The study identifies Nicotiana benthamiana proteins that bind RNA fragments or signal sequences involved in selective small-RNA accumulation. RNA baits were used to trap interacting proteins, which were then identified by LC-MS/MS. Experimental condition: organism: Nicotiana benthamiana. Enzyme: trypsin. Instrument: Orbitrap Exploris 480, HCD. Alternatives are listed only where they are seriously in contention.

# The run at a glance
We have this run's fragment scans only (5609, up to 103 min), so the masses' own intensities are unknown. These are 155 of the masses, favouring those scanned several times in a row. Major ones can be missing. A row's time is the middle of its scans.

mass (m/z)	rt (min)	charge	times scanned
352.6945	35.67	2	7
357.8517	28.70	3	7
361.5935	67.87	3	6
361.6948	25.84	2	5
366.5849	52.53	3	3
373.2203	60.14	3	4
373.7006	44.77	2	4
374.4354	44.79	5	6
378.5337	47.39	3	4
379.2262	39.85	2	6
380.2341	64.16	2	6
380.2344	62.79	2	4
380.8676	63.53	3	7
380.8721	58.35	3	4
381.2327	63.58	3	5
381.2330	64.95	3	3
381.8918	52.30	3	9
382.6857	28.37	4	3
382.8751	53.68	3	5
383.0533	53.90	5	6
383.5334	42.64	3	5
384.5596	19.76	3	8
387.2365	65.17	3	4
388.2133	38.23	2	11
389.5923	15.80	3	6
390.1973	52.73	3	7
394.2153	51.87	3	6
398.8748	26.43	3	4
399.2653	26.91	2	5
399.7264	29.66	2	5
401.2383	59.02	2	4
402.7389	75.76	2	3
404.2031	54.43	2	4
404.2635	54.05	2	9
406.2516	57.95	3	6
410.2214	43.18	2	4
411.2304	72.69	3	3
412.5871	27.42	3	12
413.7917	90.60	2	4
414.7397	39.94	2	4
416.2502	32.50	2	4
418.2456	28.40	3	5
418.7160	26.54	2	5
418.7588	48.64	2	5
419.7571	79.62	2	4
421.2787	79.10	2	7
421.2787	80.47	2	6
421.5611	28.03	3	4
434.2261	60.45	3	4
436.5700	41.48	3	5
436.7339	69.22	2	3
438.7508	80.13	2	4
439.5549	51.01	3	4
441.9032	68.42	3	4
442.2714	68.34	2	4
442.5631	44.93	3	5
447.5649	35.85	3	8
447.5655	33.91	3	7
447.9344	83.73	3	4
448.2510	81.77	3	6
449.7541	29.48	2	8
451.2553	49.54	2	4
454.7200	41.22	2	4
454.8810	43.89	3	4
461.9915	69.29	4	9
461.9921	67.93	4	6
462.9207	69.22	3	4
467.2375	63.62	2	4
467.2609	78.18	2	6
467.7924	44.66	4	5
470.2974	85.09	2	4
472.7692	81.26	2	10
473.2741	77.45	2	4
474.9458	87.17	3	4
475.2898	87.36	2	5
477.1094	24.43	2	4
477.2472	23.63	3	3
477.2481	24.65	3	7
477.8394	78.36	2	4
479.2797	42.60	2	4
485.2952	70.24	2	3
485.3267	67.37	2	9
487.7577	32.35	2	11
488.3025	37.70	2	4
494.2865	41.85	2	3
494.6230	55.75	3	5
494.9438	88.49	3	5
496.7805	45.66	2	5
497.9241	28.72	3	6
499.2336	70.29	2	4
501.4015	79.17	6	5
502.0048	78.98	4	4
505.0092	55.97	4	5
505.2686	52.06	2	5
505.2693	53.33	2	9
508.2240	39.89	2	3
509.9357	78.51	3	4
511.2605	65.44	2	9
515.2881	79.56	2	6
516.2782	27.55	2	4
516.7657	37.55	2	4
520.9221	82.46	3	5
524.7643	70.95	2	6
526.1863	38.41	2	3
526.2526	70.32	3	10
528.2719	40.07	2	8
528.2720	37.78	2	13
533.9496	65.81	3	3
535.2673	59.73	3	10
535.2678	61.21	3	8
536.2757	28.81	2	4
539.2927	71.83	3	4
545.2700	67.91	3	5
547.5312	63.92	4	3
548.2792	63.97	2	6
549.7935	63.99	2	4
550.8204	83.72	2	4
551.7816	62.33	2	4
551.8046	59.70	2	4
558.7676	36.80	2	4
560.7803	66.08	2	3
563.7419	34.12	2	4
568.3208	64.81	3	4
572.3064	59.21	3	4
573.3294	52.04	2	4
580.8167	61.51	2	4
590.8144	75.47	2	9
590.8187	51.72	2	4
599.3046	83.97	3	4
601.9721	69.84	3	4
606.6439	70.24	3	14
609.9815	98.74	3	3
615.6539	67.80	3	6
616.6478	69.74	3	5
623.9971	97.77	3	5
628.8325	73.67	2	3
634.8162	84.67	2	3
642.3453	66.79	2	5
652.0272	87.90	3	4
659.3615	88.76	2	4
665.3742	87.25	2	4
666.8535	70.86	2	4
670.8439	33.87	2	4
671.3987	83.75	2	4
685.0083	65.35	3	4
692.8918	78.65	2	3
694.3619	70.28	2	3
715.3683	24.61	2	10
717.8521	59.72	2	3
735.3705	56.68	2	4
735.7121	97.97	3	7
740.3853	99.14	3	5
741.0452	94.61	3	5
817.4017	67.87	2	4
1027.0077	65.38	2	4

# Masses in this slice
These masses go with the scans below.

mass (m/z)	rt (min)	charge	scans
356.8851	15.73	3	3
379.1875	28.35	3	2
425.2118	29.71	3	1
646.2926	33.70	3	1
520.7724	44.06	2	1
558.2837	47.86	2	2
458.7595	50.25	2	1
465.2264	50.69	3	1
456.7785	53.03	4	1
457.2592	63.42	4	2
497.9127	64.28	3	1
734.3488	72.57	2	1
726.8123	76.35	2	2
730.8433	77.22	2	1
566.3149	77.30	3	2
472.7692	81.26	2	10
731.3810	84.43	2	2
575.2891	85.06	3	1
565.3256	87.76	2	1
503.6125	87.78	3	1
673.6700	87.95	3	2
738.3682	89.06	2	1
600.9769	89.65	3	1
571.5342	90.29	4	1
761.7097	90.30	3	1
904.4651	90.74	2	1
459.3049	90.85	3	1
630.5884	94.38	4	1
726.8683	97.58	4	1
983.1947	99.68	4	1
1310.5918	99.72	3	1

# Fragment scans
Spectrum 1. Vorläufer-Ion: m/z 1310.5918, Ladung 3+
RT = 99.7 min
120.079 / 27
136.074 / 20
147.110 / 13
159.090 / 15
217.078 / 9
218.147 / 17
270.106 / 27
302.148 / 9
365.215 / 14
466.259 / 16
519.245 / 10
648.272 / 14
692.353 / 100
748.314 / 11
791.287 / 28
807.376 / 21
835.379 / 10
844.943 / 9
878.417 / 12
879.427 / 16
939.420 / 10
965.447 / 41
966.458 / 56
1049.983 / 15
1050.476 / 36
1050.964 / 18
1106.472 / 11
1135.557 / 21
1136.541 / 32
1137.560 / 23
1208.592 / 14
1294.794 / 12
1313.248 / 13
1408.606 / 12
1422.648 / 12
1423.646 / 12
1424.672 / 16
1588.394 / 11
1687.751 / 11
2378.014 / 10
ID: YLGPFSGESPSYLTGEFPGDYGWDTAGLSADPETFAK, 90%
What each peak is:
692.353	y(6)
965.447	y(9)
120.079	F immonium
270.106	internal PGD
1135.557	y(11)
807.376	y(7)
136.074	Y immonium
218.147	y(2)
466.259	y(4)
159.090	W immonium
365.215	y(3)
147.110	y(1)
1423.646	y(14) isotope
878.417	y(8)
1422.648	y(14)
217.078	internal ES
302.148	internal GPF

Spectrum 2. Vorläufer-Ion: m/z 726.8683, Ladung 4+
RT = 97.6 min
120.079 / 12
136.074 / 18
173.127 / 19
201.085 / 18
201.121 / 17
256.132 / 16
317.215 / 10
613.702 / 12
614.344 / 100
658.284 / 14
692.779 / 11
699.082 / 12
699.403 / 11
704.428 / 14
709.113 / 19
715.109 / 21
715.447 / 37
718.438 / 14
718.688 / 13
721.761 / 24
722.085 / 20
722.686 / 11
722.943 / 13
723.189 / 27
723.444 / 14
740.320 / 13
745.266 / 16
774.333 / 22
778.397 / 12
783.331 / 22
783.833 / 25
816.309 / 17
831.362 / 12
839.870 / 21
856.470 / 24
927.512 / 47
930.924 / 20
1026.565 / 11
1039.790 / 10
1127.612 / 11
ID: RNDDEDAKEELYSLVTVAEIPAEGLK, 90%
What each peak is:
614.344	y(6)
927.512	y(9)
783.833	b(13)^2 isotope
856.470	y(8)
783.331	b(13)^2
774.333	b(13)-H2O^2
839.870	b(14)^2
930.924	b(16)-H2O^2
173.127	internal SL-CO
136.074	Y immonium
201.085	internal AE
816.309	b(7)
201.121	internal SL
745.266	b(6)
658.284	b(11)^2
831.362	b(14)-NH3^2
1127.612	y(11)
1026.565	y(10)
317.215	y(3)

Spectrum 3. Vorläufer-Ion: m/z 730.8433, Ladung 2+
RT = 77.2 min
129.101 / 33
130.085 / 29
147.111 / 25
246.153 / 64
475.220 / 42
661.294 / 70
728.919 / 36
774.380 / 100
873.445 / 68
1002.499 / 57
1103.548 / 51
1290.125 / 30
ID: AGNDTEVLWNDAR, 99%
What each peak is:
774.380	y(6)
661.294	y(5)
873.445	y(7)
246.153	y(2)
1002.499	y(8)
475.220	y(4)

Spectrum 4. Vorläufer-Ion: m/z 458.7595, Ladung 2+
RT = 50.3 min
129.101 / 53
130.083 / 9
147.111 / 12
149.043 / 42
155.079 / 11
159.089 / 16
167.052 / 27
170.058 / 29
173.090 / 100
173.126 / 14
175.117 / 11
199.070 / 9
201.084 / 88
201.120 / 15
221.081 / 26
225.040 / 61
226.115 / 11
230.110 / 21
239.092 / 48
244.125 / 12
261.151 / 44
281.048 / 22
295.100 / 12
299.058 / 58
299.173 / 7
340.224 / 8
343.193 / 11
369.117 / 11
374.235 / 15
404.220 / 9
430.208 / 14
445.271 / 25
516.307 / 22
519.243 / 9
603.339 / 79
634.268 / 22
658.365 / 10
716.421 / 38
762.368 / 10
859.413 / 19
ID: AEISAALNK, 99%
What each peak is:
173.090	a(2)
201.084	b(2)
603.339	y(6)
129.101	y(1)-H2O
261.151	y(2)
716.421	y(7)
445.271	y(4)
516.307	y(5)
230.110	internal SAA
374.235	y(3)
201.120	internal IS
173.126	internal IS-CO
244.125	y(2)-NH3
147.111	y(1)
343.193	internal ISAA
130.083	y(1)-NH3

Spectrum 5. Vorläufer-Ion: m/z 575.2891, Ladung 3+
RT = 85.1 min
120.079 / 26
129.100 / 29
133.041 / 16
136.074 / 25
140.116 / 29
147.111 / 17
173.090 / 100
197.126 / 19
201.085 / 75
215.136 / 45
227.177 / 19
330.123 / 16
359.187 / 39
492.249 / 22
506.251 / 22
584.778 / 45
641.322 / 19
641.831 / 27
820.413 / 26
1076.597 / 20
ID: AEEILGQYADKFPDK, 99%
What each peak is:
173.090	a(2)
201.085	b(2)
584.778	y(10)^2
359.187	y(3)
129.100	y(1)-H2O
820.413	y(7)
120.079	F immonium
136.074	Y immonium
492.249	y(8)^2
506.251	y(4)
641.322	y(11)^2
147.111	y(1)
330.123	b(3)

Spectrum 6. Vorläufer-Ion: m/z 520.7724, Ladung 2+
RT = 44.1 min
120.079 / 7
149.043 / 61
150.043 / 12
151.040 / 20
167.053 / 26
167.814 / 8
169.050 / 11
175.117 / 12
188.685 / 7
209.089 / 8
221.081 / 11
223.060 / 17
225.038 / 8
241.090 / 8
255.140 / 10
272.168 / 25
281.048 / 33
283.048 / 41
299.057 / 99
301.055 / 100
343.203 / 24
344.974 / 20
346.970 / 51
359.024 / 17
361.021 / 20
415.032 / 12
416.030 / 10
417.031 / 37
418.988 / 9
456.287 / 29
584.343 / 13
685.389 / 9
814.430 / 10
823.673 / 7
ID: EPETQLAPR, 99%
What each peak is:
456.287	y(4)
272.168	y(2)
343.203	y(3)
584.343	y(5)
175.117	y(1)
814.430	y(7)
255.140	y(2)-NH3
685.389	y(6)
209.089	b(2)-H2O

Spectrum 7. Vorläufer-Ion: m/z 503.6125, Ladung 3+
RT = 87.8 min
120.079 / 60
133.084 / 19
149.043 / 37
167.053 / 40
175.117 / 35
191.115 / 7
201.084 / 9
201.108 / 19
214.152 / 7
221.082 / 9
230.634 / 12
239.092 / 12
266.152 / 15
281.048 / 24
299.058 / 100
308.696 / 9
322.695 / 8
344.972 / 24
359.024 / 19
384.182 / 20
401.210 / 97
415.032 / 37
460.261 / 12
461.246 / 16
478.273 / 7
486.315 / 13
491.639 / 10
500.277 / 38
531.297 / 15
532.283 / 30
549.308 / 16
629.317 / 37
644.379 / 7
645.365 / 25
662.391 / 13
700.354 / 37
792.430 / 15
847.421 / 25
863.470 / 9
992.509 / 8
ID: QIVHALFAEVPER, 99%
What each peak is:
401.210	y(3)
120.079	F immonium
500.277	y(4)
700.354	y(6)
629.317	y(5)
175.117	y(1)
532.283	b(5)-NH3
847.421	y(7)
645.365	b(6)-NH3
384.182	y(3)-NH3
201.108	y(3)^2
549.308	b(5)
461.246	b(4)-NH3
792.430	b(7)-NH3
266.152	b(5)-H2O^2
531.297	b(5)-H2O
662.391	b(6)
460.261	b(4)-H2O
230.634	b(4)-H2O^2
201.084	internal AE
863.470	b(8)-NH3
992.509	b(9)-NH3
322.695	b(6)-H2O^2
644.379	b(6)-H2O
214.152	a(2)
478.273	b(4)

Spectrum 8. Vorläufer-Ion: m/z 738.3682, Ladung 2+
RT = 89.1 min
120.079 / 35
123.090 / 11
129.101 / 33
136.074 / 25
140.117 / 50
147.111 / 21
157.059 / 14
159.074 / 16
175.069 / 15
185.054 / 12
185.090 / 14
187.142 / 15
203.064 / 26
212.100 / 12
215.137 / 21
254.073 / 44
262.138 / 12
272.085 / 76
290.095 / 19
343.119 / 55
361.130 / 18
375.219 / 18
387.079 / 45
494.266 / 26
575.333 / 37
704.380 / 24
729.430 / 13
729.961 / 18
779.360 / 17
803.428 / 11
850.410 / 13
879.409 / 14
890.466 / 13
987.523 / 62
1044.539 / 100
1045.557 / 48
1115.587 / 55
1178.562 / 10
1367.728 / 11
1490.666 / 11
ID: DSSAAGPSVESLLDK, 99%
What each peak is:
1044.539	y(10)
272.085	b(3)-H2O
987.523	y(9)
1115.587	y(11)
343.119	b(4)-H2O
575.333	y(5)
129.101	y(1)-H2O
203.064	b(2)
494.266	y(9)^2
704.380	y(6)
147.111	y(1)
290.095	b(3)
361.130	b(4)
375.219	y(3)
159.074	internal SA
175.069	a(2)
185.090	internal PS
890.466	y(8)
262.138	y(2)
185.054	b(2)-H2O

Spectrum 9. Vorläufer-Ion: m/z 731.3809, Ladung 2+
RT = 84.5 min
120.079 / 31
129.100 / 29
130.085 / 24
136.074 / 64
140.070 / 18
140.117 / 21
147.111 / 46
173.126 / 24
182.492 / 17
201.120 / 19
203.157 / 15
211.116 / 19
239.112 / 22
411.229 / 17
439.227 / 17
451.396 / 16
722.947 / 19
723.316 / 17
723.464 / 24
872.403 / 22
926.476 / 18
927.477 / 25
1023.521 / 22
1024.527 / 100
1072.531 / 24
ID: none found

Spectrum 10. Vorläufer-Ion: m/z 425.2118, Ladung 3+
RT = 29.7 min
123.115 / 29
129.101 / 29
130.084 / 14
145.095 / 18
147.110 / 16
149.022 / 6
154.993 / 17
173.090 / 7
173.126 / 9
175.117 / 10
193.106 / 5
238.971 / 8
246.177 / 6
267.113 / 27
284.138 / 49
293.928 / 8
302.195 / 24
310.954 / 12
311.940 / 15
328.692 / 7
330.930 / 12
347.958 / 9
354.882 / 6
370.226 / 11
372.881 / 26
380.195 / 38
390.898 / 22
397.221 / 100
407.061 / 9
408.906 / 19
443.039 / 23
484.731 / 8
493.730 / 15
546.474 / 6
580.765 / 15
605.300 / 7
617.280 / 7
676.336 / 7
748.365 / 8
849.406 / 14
ID: ISSHTNC(+57.02)EVVK, 98%
What each peak is:
129.101	y(1)-H2O
147.110	y(1)
580.765	y(10)^2
493.730	y(8)^2
849.406	y(7)
130.084	y(1)-NH3
173.126	y(3)^2
748.365	y(6)
484.731	y(8)-H2O^2
617.280	y(5)-NH3
246.177	y(2)

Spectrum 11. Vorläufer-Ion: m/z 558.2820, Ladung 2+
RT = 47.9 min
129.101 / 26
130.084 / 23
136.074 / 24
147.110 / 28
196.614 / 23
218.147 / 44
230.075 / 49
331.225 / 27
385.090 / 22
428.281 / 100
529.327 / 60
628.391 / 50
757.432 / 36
ID: DNEEVTPIAK, 99%
What each peak is:
428.281	y(4)
529.327	y(5)
628.391	y(6)
230.075	b(2)
218.147	y(2)
757.432	y(7)
147.110	y(1)
331.225	y(3)
129.101	y(1)-H2O
130.084	y(1)-NH3

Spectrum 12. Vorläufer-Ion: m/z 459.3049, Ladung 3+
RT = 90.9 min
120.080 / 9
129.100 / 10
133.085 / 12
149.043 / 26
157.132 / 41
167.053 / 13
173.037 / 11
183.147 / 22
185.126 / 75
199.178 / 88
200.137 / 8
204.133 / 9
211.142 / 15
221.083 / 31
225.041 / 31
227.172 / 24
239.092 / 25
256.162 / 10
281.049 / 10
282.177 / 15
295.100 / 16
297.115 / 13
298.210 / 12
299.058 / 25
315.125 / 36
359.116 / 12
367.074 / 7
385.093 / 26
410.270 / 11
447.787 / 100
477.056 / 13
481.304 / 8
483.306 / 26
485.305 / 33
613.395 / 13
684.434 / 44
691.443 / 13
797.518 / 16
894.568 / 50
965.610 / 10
ID: LLAIAPIAKPLAGK, 50%; or LLALAPIAKPLAGK, 50%
What each peak is, assuming the first:
447.787	y(9)^2
199.178	a(2)
185.126	internal LA
894.568	y(9)
684.434	y(7)
157.132	internal LA-CO
485.305	y(5)
483.306	y(10)^2
227.172	b(2)
183.147	internal PI-CO
797.518	y(8)
211.142	internal PI
282.177	internal IAP
613.395	y(6)
298.210	b(3)
410.270	internal PIAK
256.162	internal AIA
129.100	y(1)-H2O
965.610	y(10)
204.133	y(2)
200.137	internal AK

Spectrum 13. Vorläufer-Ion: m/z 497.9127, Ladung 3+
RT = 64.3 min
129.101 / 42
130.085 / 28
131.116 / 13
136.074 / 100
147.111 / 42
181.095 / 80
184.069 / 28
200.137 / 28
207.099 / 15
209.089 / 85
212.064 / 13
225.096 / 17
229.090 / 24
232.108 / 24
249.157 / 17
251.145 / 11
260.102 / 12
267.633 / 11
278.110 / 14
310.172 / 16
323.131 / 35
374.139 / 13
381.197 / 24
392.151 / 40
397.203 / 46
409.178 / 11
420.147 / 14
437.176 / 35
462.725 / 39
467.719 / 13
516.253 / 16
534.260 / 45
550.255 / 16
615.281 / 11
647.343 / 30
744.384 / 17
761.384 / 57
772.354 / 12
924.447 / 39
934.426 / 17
ID: EPNNLYNLHSYK, 99%
What each peak is:
136.074	Y immonium
209.089	b(2)-H2O
761.384	y(6)
397.203	y(3)
534.260	y(4)
147.111	y(1)
129.101	y(1)-H2O
924.447	y(7)
462.725	y(7)^2
437.176	b(4)-H2O
323.131	b(3)-H2O
647.343	y(5)
130.085	y(1)-NH3
229.090	internal NN
381.197	y(6)^2
225.096	internal HS
516.253	y(4)-H2O
550.255	b(5)-H2O
310.172	y(2)
278.110	internal YN
267.633	y(4)^2
251.145	internal LH

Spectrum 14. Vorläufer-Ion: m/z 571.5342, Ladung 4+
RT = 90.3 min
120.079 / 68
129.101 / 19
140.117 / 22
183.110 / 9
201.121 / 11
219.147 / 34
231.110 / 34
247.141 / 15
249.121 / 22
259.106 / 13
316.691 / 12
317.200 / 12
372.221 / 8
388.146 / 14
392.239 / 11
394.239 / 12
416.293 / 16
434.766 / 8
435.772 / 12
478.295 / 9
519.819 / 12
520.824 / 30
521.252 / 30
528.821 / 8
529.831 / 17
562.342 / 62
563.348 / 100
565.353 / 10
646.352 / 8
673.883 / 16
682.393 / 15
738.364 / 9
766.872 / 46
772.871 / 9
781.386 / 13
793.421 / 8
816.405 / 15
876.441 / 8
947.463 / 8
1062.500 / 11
ID: EFEVFVGGLDKDATEDDLRK, 90%
What each peak is:
120.079	F immonium
766.872	y(14)^2
249.121	a(2)
129.101	y(1)-H2O
416.293	y(3)
816.405	y(15)^2
388.146	b(3)-H2O
259.106	b(2)-H2O
1062.500	y(9)
738.364	y(13)^2
947.463	y(8)
876.441	y(7)
646.352	y(5)

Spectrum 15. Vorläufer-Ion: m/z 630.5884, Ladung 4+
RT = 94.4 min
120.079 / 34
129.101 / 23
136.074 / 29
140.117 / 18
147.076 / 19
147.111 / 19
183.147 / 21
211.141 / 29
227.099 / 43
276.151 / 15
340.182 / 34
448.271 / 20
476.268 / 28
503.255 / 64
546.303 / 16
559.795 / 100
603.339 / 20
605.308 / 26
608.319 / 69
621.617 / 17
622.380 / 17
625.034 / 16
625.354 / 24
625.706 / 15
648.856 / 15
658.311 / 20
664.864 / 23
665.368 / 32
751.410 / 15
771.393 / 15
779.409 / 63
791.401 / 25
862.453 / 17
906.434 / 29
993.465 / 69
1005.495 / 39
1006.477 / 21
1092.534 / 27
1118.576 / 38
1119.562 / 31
ID: GHRIESVPELPLVVSDSVESIEK, 99%
What each peak is:
559.795	b(10)^2
993.465	y(9)
608.319	b(11)^2
503.255	b(9)^2
779.409	b(7)
227.099	internal PE
1005.495	b(9)
1118.576	b(10)
340.182	internal PEL
665.368	b(12)^2 isotope
211.141	internal LP
906.434	y(8)
476.268	y(4)
1092.534	y(10)
605.308	y(5)
791.401	y(7)
664.864	b(12)^2
129.101	y(1)-H2O
183.147	internal LP-CO
147.111	y(1)
862.453	y(16)-NH3^2
276.151	y(2)
751.410	a(7)

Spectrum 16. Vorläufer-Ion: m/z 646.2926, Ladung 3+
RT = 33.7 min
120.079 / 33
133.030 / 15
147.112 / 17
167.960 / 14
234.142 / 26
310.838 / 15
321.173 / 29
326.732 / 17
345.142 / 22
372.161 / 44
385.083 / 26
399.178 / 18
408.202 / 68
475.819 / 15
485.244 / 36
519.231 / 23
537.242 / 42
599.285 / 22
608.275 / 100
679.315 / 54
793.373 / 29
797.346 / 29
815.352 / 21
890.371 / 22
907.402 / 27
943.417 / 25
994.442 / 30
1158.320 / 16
ID: FSHLNSEQSNNAAESSSK, 99%
What each peak is:
608.275	y(6)
408.202	y(4)
679.315	y(7)
372.161	b(3)
537.242	y(5)
485.244	b(4)
120.079	F immonium
994.442	y(10)
321.173	y(3)
793.373	y(8)
797.346	b(7)-H2O
907.402	y(9)
234.142	y(2)
943.417	b(8)
519.231	y(5)-H2O
599.285	b(5)
890.371	y(9)-NH3
815.352	b(7)
399.178	b(7)-H2O^2
147.112	y(1)

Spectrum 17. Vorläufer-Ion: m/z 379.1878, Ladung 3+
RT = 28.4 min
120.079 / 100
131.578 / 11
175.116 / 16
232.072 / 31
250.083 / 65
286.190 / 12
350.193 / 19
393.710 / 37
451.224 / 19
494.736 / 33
ID: FSDSPAAERR, 98%
What each peak is:
120.079	F immonium
393.710	y(7)^2
494.736	y(9)^2
451.224	y(8)^2
350.193	y(6)^2
175.116	y(1)

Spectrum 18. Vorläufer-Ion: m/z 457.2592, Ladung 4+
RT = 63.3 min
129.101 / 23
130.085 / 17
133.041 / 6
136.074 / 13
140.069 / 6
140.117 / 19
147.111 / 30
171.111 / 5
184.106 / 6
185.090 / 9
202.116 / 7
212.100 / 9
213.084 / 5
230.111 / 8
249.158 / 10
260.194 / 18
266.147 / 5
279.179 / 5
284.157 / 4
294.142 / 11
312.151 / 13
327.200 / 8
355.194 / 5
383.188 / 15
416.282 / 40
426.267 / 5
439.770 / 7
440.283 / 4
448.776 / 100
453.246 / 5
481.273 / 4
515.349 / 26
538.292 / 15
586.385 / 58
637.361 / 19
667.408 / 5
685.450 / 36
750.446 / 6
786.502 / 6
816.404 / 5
ID: FAFRSM(+15.99)RQTVAVGVIK, 90%
What each peak is:
448.776	y(9)-H2O^2
586.385	y(6)
416.282	y(4)
685.450	y(7)
147.111	y(1)
515.349	y(5)
129.101	y(1)-H2O
260.194	y(2)
130.085	y(1)-NH3
212.100	internal QT-H2O
327.200	internal VAVG
230.111	internal QT
202.116	internal QT-CO
786.502	y(8)
171.111	internal VA

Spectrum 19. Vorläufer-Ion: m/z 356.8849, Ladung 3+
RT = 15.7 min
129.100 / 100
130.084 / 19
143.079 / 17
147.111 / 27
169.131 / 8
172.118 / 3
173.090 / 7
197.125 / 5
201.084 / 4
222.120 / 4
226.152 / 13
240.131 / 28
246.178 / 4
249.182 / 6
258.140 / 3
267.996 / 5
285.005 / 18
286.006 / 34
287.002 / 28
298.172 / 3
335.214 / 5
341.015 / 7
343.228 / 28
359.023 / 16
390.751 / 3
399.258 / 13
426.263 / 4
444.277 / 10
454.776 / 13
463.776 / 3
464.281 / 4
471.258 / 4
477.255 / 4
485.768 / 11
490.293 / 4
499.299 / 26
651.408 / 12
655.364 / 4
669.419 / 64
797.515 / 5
ID: AAEKPKTPVK, 99%
What each peak is:
129.100	y(1)-H2O
669.419	y(6)
240.131	b(5)-H2O^2
343.228	y(3)
147.111	y(1)
499.299	y(9)^2
130.084	y(1)-NH3
143.079	b(2)
226.152	internal KP
399.258	y(7)^2
454.776	y(8)-H2O^2
651.408	y(6)-H2O
444.277	y(4)
169.131	internal PV-CO
173.090	internal AE-CO
335.214	y(6)^2
197.125	internal PV
797.515	y(7)
201.084	internal AE
246.178	y(2)
464.281	y(8)^2 isotope
426.263	y(4)-H2O
490.293	y(9)-H2O^2
298.172	internal TPV
390.751	y(7)-NH3^2
258.140	internal EK
463.776	y(8)^2
172.118	y(3)^2

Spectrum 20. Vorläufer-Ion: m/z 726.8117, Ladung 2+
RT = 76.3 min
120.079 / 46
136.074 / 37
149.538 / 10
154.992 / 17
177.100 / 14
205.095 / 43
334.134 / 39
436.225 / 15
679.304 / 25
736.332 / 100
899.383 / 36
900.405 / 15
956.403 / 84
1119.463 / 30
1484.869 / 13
ID: FGEYGYGGGEFGGR, 90%
What each peak is:
736.332	y(8)
956.403	y(10)
120.079	F immonium
205.095	b(2)
334.134	b(3)
136.074	Y immonium
899.383	y(9)
1119.463	y(11)
679.304	y(7)
436.225	y(4)
177.100	a(2)

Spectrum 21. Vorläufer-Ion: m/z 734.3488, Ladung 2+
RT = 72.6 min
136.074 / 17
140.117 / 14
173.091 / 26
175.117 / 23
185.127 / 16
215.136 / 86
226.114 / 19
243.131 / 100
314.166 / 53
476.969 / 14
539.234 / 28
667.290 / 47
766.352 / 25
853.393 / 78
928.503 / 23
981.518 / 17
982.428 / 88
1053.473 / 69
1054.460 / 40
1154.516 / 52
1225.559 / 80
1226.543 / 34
ID: LEATAESVQC(+57.02)FGR, 99%
What each peak is:
243.131	b(2)
982.428	y(8)
215.136	a(2)
1225.559	y(11)
853.393	y(7)
1053.473	y(9)
314.166	b(3)
1154.516	y(10)
667.290	y(5)
539.234	y(4)
173.091	internal AT
766.352	y(6)
175.117	y(1)

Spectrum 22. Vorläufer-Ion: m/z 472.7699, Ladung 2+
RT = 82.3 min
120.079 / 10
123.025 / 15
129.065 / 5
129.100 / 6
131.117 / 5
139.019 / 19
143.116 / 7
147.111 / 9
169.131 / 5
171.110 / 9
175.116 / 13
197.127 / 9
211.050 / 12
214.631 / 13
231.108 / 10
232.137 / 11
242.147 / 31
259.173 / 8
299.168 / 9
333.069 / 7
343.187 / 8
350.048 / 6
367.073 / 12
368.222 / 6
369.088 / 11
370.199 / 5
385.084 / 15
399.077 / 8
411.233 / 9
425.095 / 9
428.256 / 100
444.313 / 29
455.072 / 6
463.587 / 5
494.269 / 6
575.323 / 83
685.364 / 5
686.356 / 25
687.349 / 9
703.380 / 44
ID: no peptide assigned

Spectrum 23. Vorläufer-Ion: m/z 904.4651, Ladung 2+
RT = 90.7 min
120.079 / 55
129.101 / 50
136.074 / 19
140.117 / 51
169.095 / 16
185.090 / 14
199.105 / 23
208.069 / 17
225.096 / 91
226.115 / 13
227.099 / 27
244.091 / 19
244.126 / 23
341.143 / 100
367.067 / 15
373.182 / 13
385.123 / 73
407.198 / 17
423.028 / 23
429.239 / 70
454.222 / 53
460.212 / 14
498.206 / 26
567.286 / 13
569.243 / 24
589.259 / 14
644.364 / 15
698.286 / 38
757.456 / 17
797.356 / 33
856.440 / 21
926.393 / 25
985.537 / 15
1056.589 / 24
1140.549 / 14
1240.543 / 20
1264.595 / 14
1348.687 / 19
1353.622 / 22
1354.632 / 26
ID: SPFQEYADILSKPANK, 90%
What each peak is:
429.239	y(4)
120.079	F immonium
129.101	y(1)-H2O
1056.589	y(10)
244.126	y(2)-NH3
136.074	Y immonium
1348.687	y(12)
644.364	y(6)
460.212	b(4)
185.090	b(2)
589.259	b(5)
373.182	internal PFQ

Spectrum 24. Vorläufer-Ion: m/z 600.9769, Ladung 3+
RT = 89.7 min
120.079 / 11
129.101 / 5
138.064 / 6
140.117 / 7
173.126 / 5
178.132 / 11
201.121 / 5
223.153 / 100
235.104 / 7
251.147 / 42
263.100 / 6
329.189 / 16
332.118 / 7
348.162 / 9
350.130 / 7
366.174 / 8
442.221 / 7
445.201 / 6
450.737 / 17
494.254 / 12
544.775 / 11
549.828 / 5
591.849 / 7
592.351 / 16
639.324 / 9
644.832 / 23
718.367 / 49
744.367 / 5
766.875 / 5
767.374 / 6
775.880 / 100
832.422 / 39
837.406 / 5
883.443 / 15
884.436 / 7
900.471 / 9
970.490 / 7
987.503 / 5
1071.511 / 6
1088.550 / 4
ID: HIDFSLTSPFGGGRPGR, 99%
What each peak is:
775.880	y(15)^2
223.153	a(2)
718.367	y(14)^2
251.147	b(2)
832.422	y(16)^2
644.832	y(13)^2
450.737	y(9)^2
329.189	y(3)
883.443	y(9)-NH3
494.254	y(10)^2
544.775	y(11)^2
120.079	F immonium
900.471	y(9)
348.162	b(3)-H2O
639.324	y(7)-NH3
366.174	b(3)
350.130	internal DFS
332.118	internal DFS-H2O
235.104	internal FS
767.374	y(15)-NH3^2
1071.511	y(11)-NH3
263.100	internal DF
173.126	internal SL-CO
766.875	y(15)-H2O^2
987.503	y(10)
201.121	internal SL
1088.550	y(11)

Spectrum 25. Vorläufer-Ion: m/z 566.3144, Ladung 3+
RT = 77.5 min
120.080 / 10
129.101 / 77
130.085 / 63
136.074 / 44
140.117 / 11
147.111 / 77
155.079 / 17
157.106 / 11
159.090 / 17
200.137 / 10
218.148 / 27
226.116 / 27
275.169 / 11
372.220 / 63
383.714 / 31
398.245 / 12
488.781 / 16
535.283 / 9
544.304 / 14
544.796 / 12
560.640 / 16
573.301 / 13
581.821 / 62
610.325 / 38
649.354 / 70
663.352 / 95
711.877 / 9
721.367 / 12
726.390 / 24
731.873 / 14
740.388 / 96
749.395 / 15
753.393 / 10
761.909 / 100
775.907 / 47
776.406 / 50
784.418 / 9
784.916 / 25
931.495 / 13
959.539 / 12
ID: RQIPDRPLWYPGAK, 99%
What each peak is:
761.909	y(13)-H2O^2
740.388	b(12)^2
663.352	b(10)^2
129.101	y(1)-H2O
147.111	y(1)
372.220	y(4)
130.085	y(1)-NH3
581.821	b(9)^2
776.406	b(13)^2 isotope
775.907	b(13)^2
136.074	Y immonium
610.325	b(5)
383.714	b(6)^2
226.116	internal PGA
218.148	y(2)
155.079	internal PG
159.090	W immonium
488.781	b(8)^2
749.395	b(6)-NH3
731.873	b(12)-NH3^2
544.304	y(9)^2
931.495	y(8)
959.539	b(8)-NH3
398.245	b(3)
275.169	y(3)
200.137	y(2)-H2O
535.283	y(5)
711.877	b(11)^2

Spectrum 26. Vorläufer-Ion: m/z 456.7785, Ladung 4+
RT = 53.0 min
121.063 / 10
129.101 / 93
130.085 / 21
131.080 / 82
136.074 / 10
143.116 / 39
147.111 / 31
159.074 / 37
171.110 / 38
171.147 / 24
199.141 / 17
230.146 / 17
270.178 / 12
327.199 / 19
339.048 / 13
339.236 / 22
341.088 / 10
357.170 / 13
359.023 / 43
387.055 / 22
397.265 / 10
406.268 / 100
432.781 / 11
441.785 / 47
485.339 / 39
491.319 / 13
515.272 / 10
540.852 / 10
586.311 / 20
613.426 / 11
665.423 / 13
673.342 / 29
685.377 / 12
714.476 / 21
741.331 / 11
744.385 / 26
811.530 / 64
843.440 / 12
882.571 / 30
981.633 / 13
ID: SATKVDAAVVAPTKPLKK, 99%
What each peak is:
406.268	y(7)^2
129.101	y(1)-H2O
131.080	a(2)
811.530	y(7)
441.785	y(8)^2
143.116	internal AV-CO
485.339	y(4)
171.110	internal AV
159.074	b(2)
147.111	y(1)
882.571	y(8)
673.342	b(7)
744.385	b(8)
171.147	internal VV-CO
339.236	internal KPL
130.085	y(1)-NH3
714.476	y(6)
327.199	internal PTK
230.146	internal TK
199.141	internal VV
665.423	internal PTKPLK
357.170	internal VDAA
981.633	y(9)
491.319	y(9)^2
270.178	internal AVV
843.440	b(9)
613.426	y(5)
432.781	y(8)-H2O^2
540.852	y(10)^2
397.265	y(7)-H2O^2

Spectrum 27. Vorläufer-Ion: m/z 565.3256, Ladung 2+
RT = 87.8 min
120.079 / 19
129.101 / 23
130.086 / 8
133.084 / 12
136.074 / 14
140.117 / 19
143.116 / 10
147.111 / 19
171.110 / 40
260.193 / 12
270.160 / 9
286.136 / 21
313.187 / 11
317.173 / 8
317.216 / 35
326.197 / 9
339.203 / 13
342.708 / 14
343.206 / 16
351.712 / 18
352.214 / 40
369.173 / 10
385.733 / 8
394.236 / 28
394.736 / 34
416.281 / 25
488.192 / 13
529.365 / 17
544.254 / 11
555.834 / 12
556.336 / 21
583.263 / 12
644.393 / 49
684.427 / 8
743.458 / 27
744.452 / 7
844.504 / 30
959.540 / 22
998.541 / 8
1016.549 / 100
ID: IGDTVDIVGLK, 99%
What each peak is:
1016.549	y(10)
644.393	y(6)
171.110	b(2)
317.216	y(3)
844.504	y(8)
743.458	y(7)
416.281	y(4)
129.101	y(1)-H2O
959.540	y(9)
286.136	b(3)
147.111	y(1)
529.365	y(5)
583.263	b(6)-H2O
260.193	y(2)
143.116	a(2)
369.173	b(4)-H2O
130.086	y(1)-NH3
998.541	y(10)-H2O

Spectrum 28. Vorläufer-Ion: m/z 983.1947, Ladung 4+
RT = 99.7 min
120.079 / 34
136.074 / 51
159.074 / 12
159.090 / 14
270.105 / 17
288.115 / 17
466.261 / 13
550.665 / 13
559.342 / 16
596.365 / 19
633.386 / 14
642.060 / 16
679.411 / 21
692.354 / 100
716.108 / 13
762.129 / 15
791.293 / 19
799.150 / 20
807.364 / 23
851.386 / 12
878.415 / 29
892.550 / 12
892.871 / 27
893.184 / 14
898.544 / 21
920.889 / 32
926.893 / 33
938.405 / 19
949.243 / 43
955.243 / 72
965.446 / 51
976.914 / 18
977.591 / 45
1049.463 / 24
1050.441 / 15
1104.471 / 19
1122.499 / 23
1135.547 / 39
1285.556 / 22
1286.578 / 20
The same neutral mass as scan 1, at another charge and at about the same time. Shared peaks include scan 1's y(4), y(6), y(8), y(9) and y(11).
ID: YLGPFSGESPSYLTGEFPGDYGWDTAGLSADPETFAK, 90%
What each peak is:
692.354	y(6)
965.446	y(9)
136.074	Y immonium
1135.547	y(11)
120.079	F immonium
878.415	y(8)
1049.463	y(20)^2
1122.499	b(11)
1285.556	b(12)
270.105	internal PGD
288.115	internal TGE
159.090	W immonium
466.261	y(4)
851.386	b(8)

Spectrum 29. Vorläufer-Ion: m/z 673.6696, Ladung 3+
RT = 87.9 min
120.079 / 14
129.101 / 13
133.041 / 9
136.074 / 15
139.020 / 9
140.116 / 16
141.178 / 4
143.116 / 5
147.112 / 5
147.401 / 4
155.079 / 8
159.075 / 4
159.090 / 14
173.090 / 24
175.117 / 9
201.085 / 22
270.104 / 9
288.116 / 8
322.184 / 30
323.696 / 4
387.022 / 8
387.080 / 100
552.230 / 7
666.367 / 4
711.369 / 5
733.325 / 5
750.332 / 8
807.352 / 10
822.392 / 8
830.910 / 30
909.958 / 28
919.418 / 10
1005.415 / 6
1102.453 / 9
ID: AESAPVRPLSGFGPSEDFR, 90%
What each peak is:
322.184	y(2)
830.910	y(15)^2
909.958	y(17)^2
173.090	a(2)
201.085	b(2)
120.079	F immonium
807.352	y(7)
270.104	b(3)-H2O
175.117	y(1)
155.079	internal GP
750.332	y(6)
288.116	b(3)
822.392	y(15)-NH3^2
711.369	b(7)
159.075	internal SA

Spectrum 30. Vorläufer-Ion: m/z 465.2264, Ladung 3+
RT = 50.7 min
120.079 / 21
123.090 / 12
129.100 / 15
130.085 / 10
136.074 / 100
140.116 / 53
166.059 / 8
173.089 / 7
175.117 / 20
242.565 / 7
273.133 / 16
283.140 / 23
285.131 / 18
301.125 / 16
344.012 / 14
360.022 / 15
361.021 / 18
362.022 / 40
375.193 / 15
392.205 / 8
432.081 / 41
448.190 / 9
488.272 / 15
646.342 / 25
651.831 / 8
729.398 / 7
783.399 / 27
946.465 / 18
ID: YFHYHGTIAER, 99%
What each peak is:
136.074	Y immonium
783.399	y(7)
646.342	y(6)
283.140	a(2)
120.079	F immonium
175.117	y(1)
946.465	y(8)
285.131	internal FH
301.125	internal HY
273.133	internal HY-CO
375.193	y(3)
488.272	y(4)
448.190	b(3)
392.205	y(7)^2

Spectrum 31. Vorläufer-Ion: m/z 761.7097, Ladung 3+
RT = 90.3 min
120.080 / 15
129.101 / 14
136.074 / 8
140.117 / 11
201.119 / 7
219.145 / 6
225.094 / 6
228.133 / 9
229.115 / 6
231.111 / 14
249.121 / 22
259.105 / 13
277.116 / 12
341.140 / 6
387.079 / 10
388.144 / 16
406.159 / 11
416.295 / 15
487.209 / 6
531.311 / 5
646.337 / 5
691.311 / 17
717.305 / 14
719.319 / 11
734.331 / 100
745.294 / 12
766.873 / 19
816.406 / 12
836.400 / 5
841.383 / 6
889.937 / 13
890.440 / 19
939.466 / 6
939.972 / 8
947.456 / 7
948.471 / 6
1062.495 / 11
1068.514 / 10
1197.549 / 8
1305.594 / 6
Same neutral mass as scan 14, in a different charge state and at about the same time. Recurring here: that scan's y(3), y(5), y(8), y(9), y(14)^2 and y(15)^2.
ID: EFEVFVGGLDKDATEDDLRK, 90%
What each peak is:
249.121	a(2)
766.873	y(14)^2
890.440	y(16)^2 isotope
388.144	b(3)-H2O
416.295	y(3)
120.080	F immonium
129.101	y(1)-H2O
889.937	y(16)^2
259.105	b(2)-H2O
816.406	y(15)^2
277.116	b(2)
1062.495	y(9)
406.159	b(3)
1068.514	y(19)-H2O^2
228.133	internal GGL
939.972	y(17)^2 isotope
947.456	y(8)
487.209	b(4)-H2O
939.466	y(17)^2
1305.594	y(11)
531.311	y(4)
646.337	y(5)

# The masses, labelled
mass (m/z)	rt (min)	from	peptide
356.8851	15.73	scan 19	AAEKPKTPVK
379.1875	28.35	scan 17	FSDSPAAERR
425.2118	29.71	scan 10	ISSHTNC(+57.02)EVVK
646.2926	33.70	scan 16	FSHLNSEQSNNAAESSSK
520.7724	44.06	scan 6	EPETQLAPR
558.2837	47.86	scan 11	DNEEVTPIAK
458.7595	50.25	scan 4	AEISAALNK
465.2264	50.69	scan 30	YFHYHGTIAER
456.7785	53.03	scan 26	SATKVDAAVVAPTKPLKK
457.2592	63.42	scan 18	FAFRSM(+15.99)RQTVAVGVIK
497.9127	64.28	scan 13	EPNNLYNLHSYK
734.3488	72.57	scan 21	LEATAESVQC(+57.02)FGR
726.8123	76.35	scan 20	FGEYGYGGGEFGGR
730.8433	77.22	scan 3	AGNDTEVLWNDAR
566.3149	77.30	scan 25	RQIPDRPLWYPGAK
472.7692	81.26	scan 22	unlabelled
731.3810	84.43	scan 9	unlabelled
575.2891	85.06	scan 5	AEEILGQYADKFPDK
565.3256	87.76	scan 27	IGDTVDIVGLK
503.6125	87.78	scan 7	QIVHALFAEVPER
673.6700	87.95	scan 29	AESAPVRPLSGFGPSEDFR
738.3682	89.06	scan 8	DSSAAGPSVESLLDK
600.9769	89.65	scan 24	HIDFSLTSPFGGGRPGR
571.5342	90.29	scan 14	EFEVFVGGLDKDATEDDLRK
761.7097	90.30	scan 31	EFEVFVGGLDKDATEDDLRK
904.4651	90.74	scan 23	SPFQEYADILSKPANK
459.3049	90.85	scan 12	LLAIAPIAKPLAGK (I or L uncertain)
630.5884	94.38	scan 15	GHRIESVPELPLVVSDSVESIEK
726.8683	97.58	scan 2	RNDDEDAKEELYSLVTVAEIPAEGLK
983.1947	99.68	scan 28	YLGPFSGESPSYLTGEFPGDYGWDTAGLSADPETFAK
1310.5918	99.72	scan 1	YLGPFSGESPSYLTGEFPGDYGWDTAGLSADPETFAK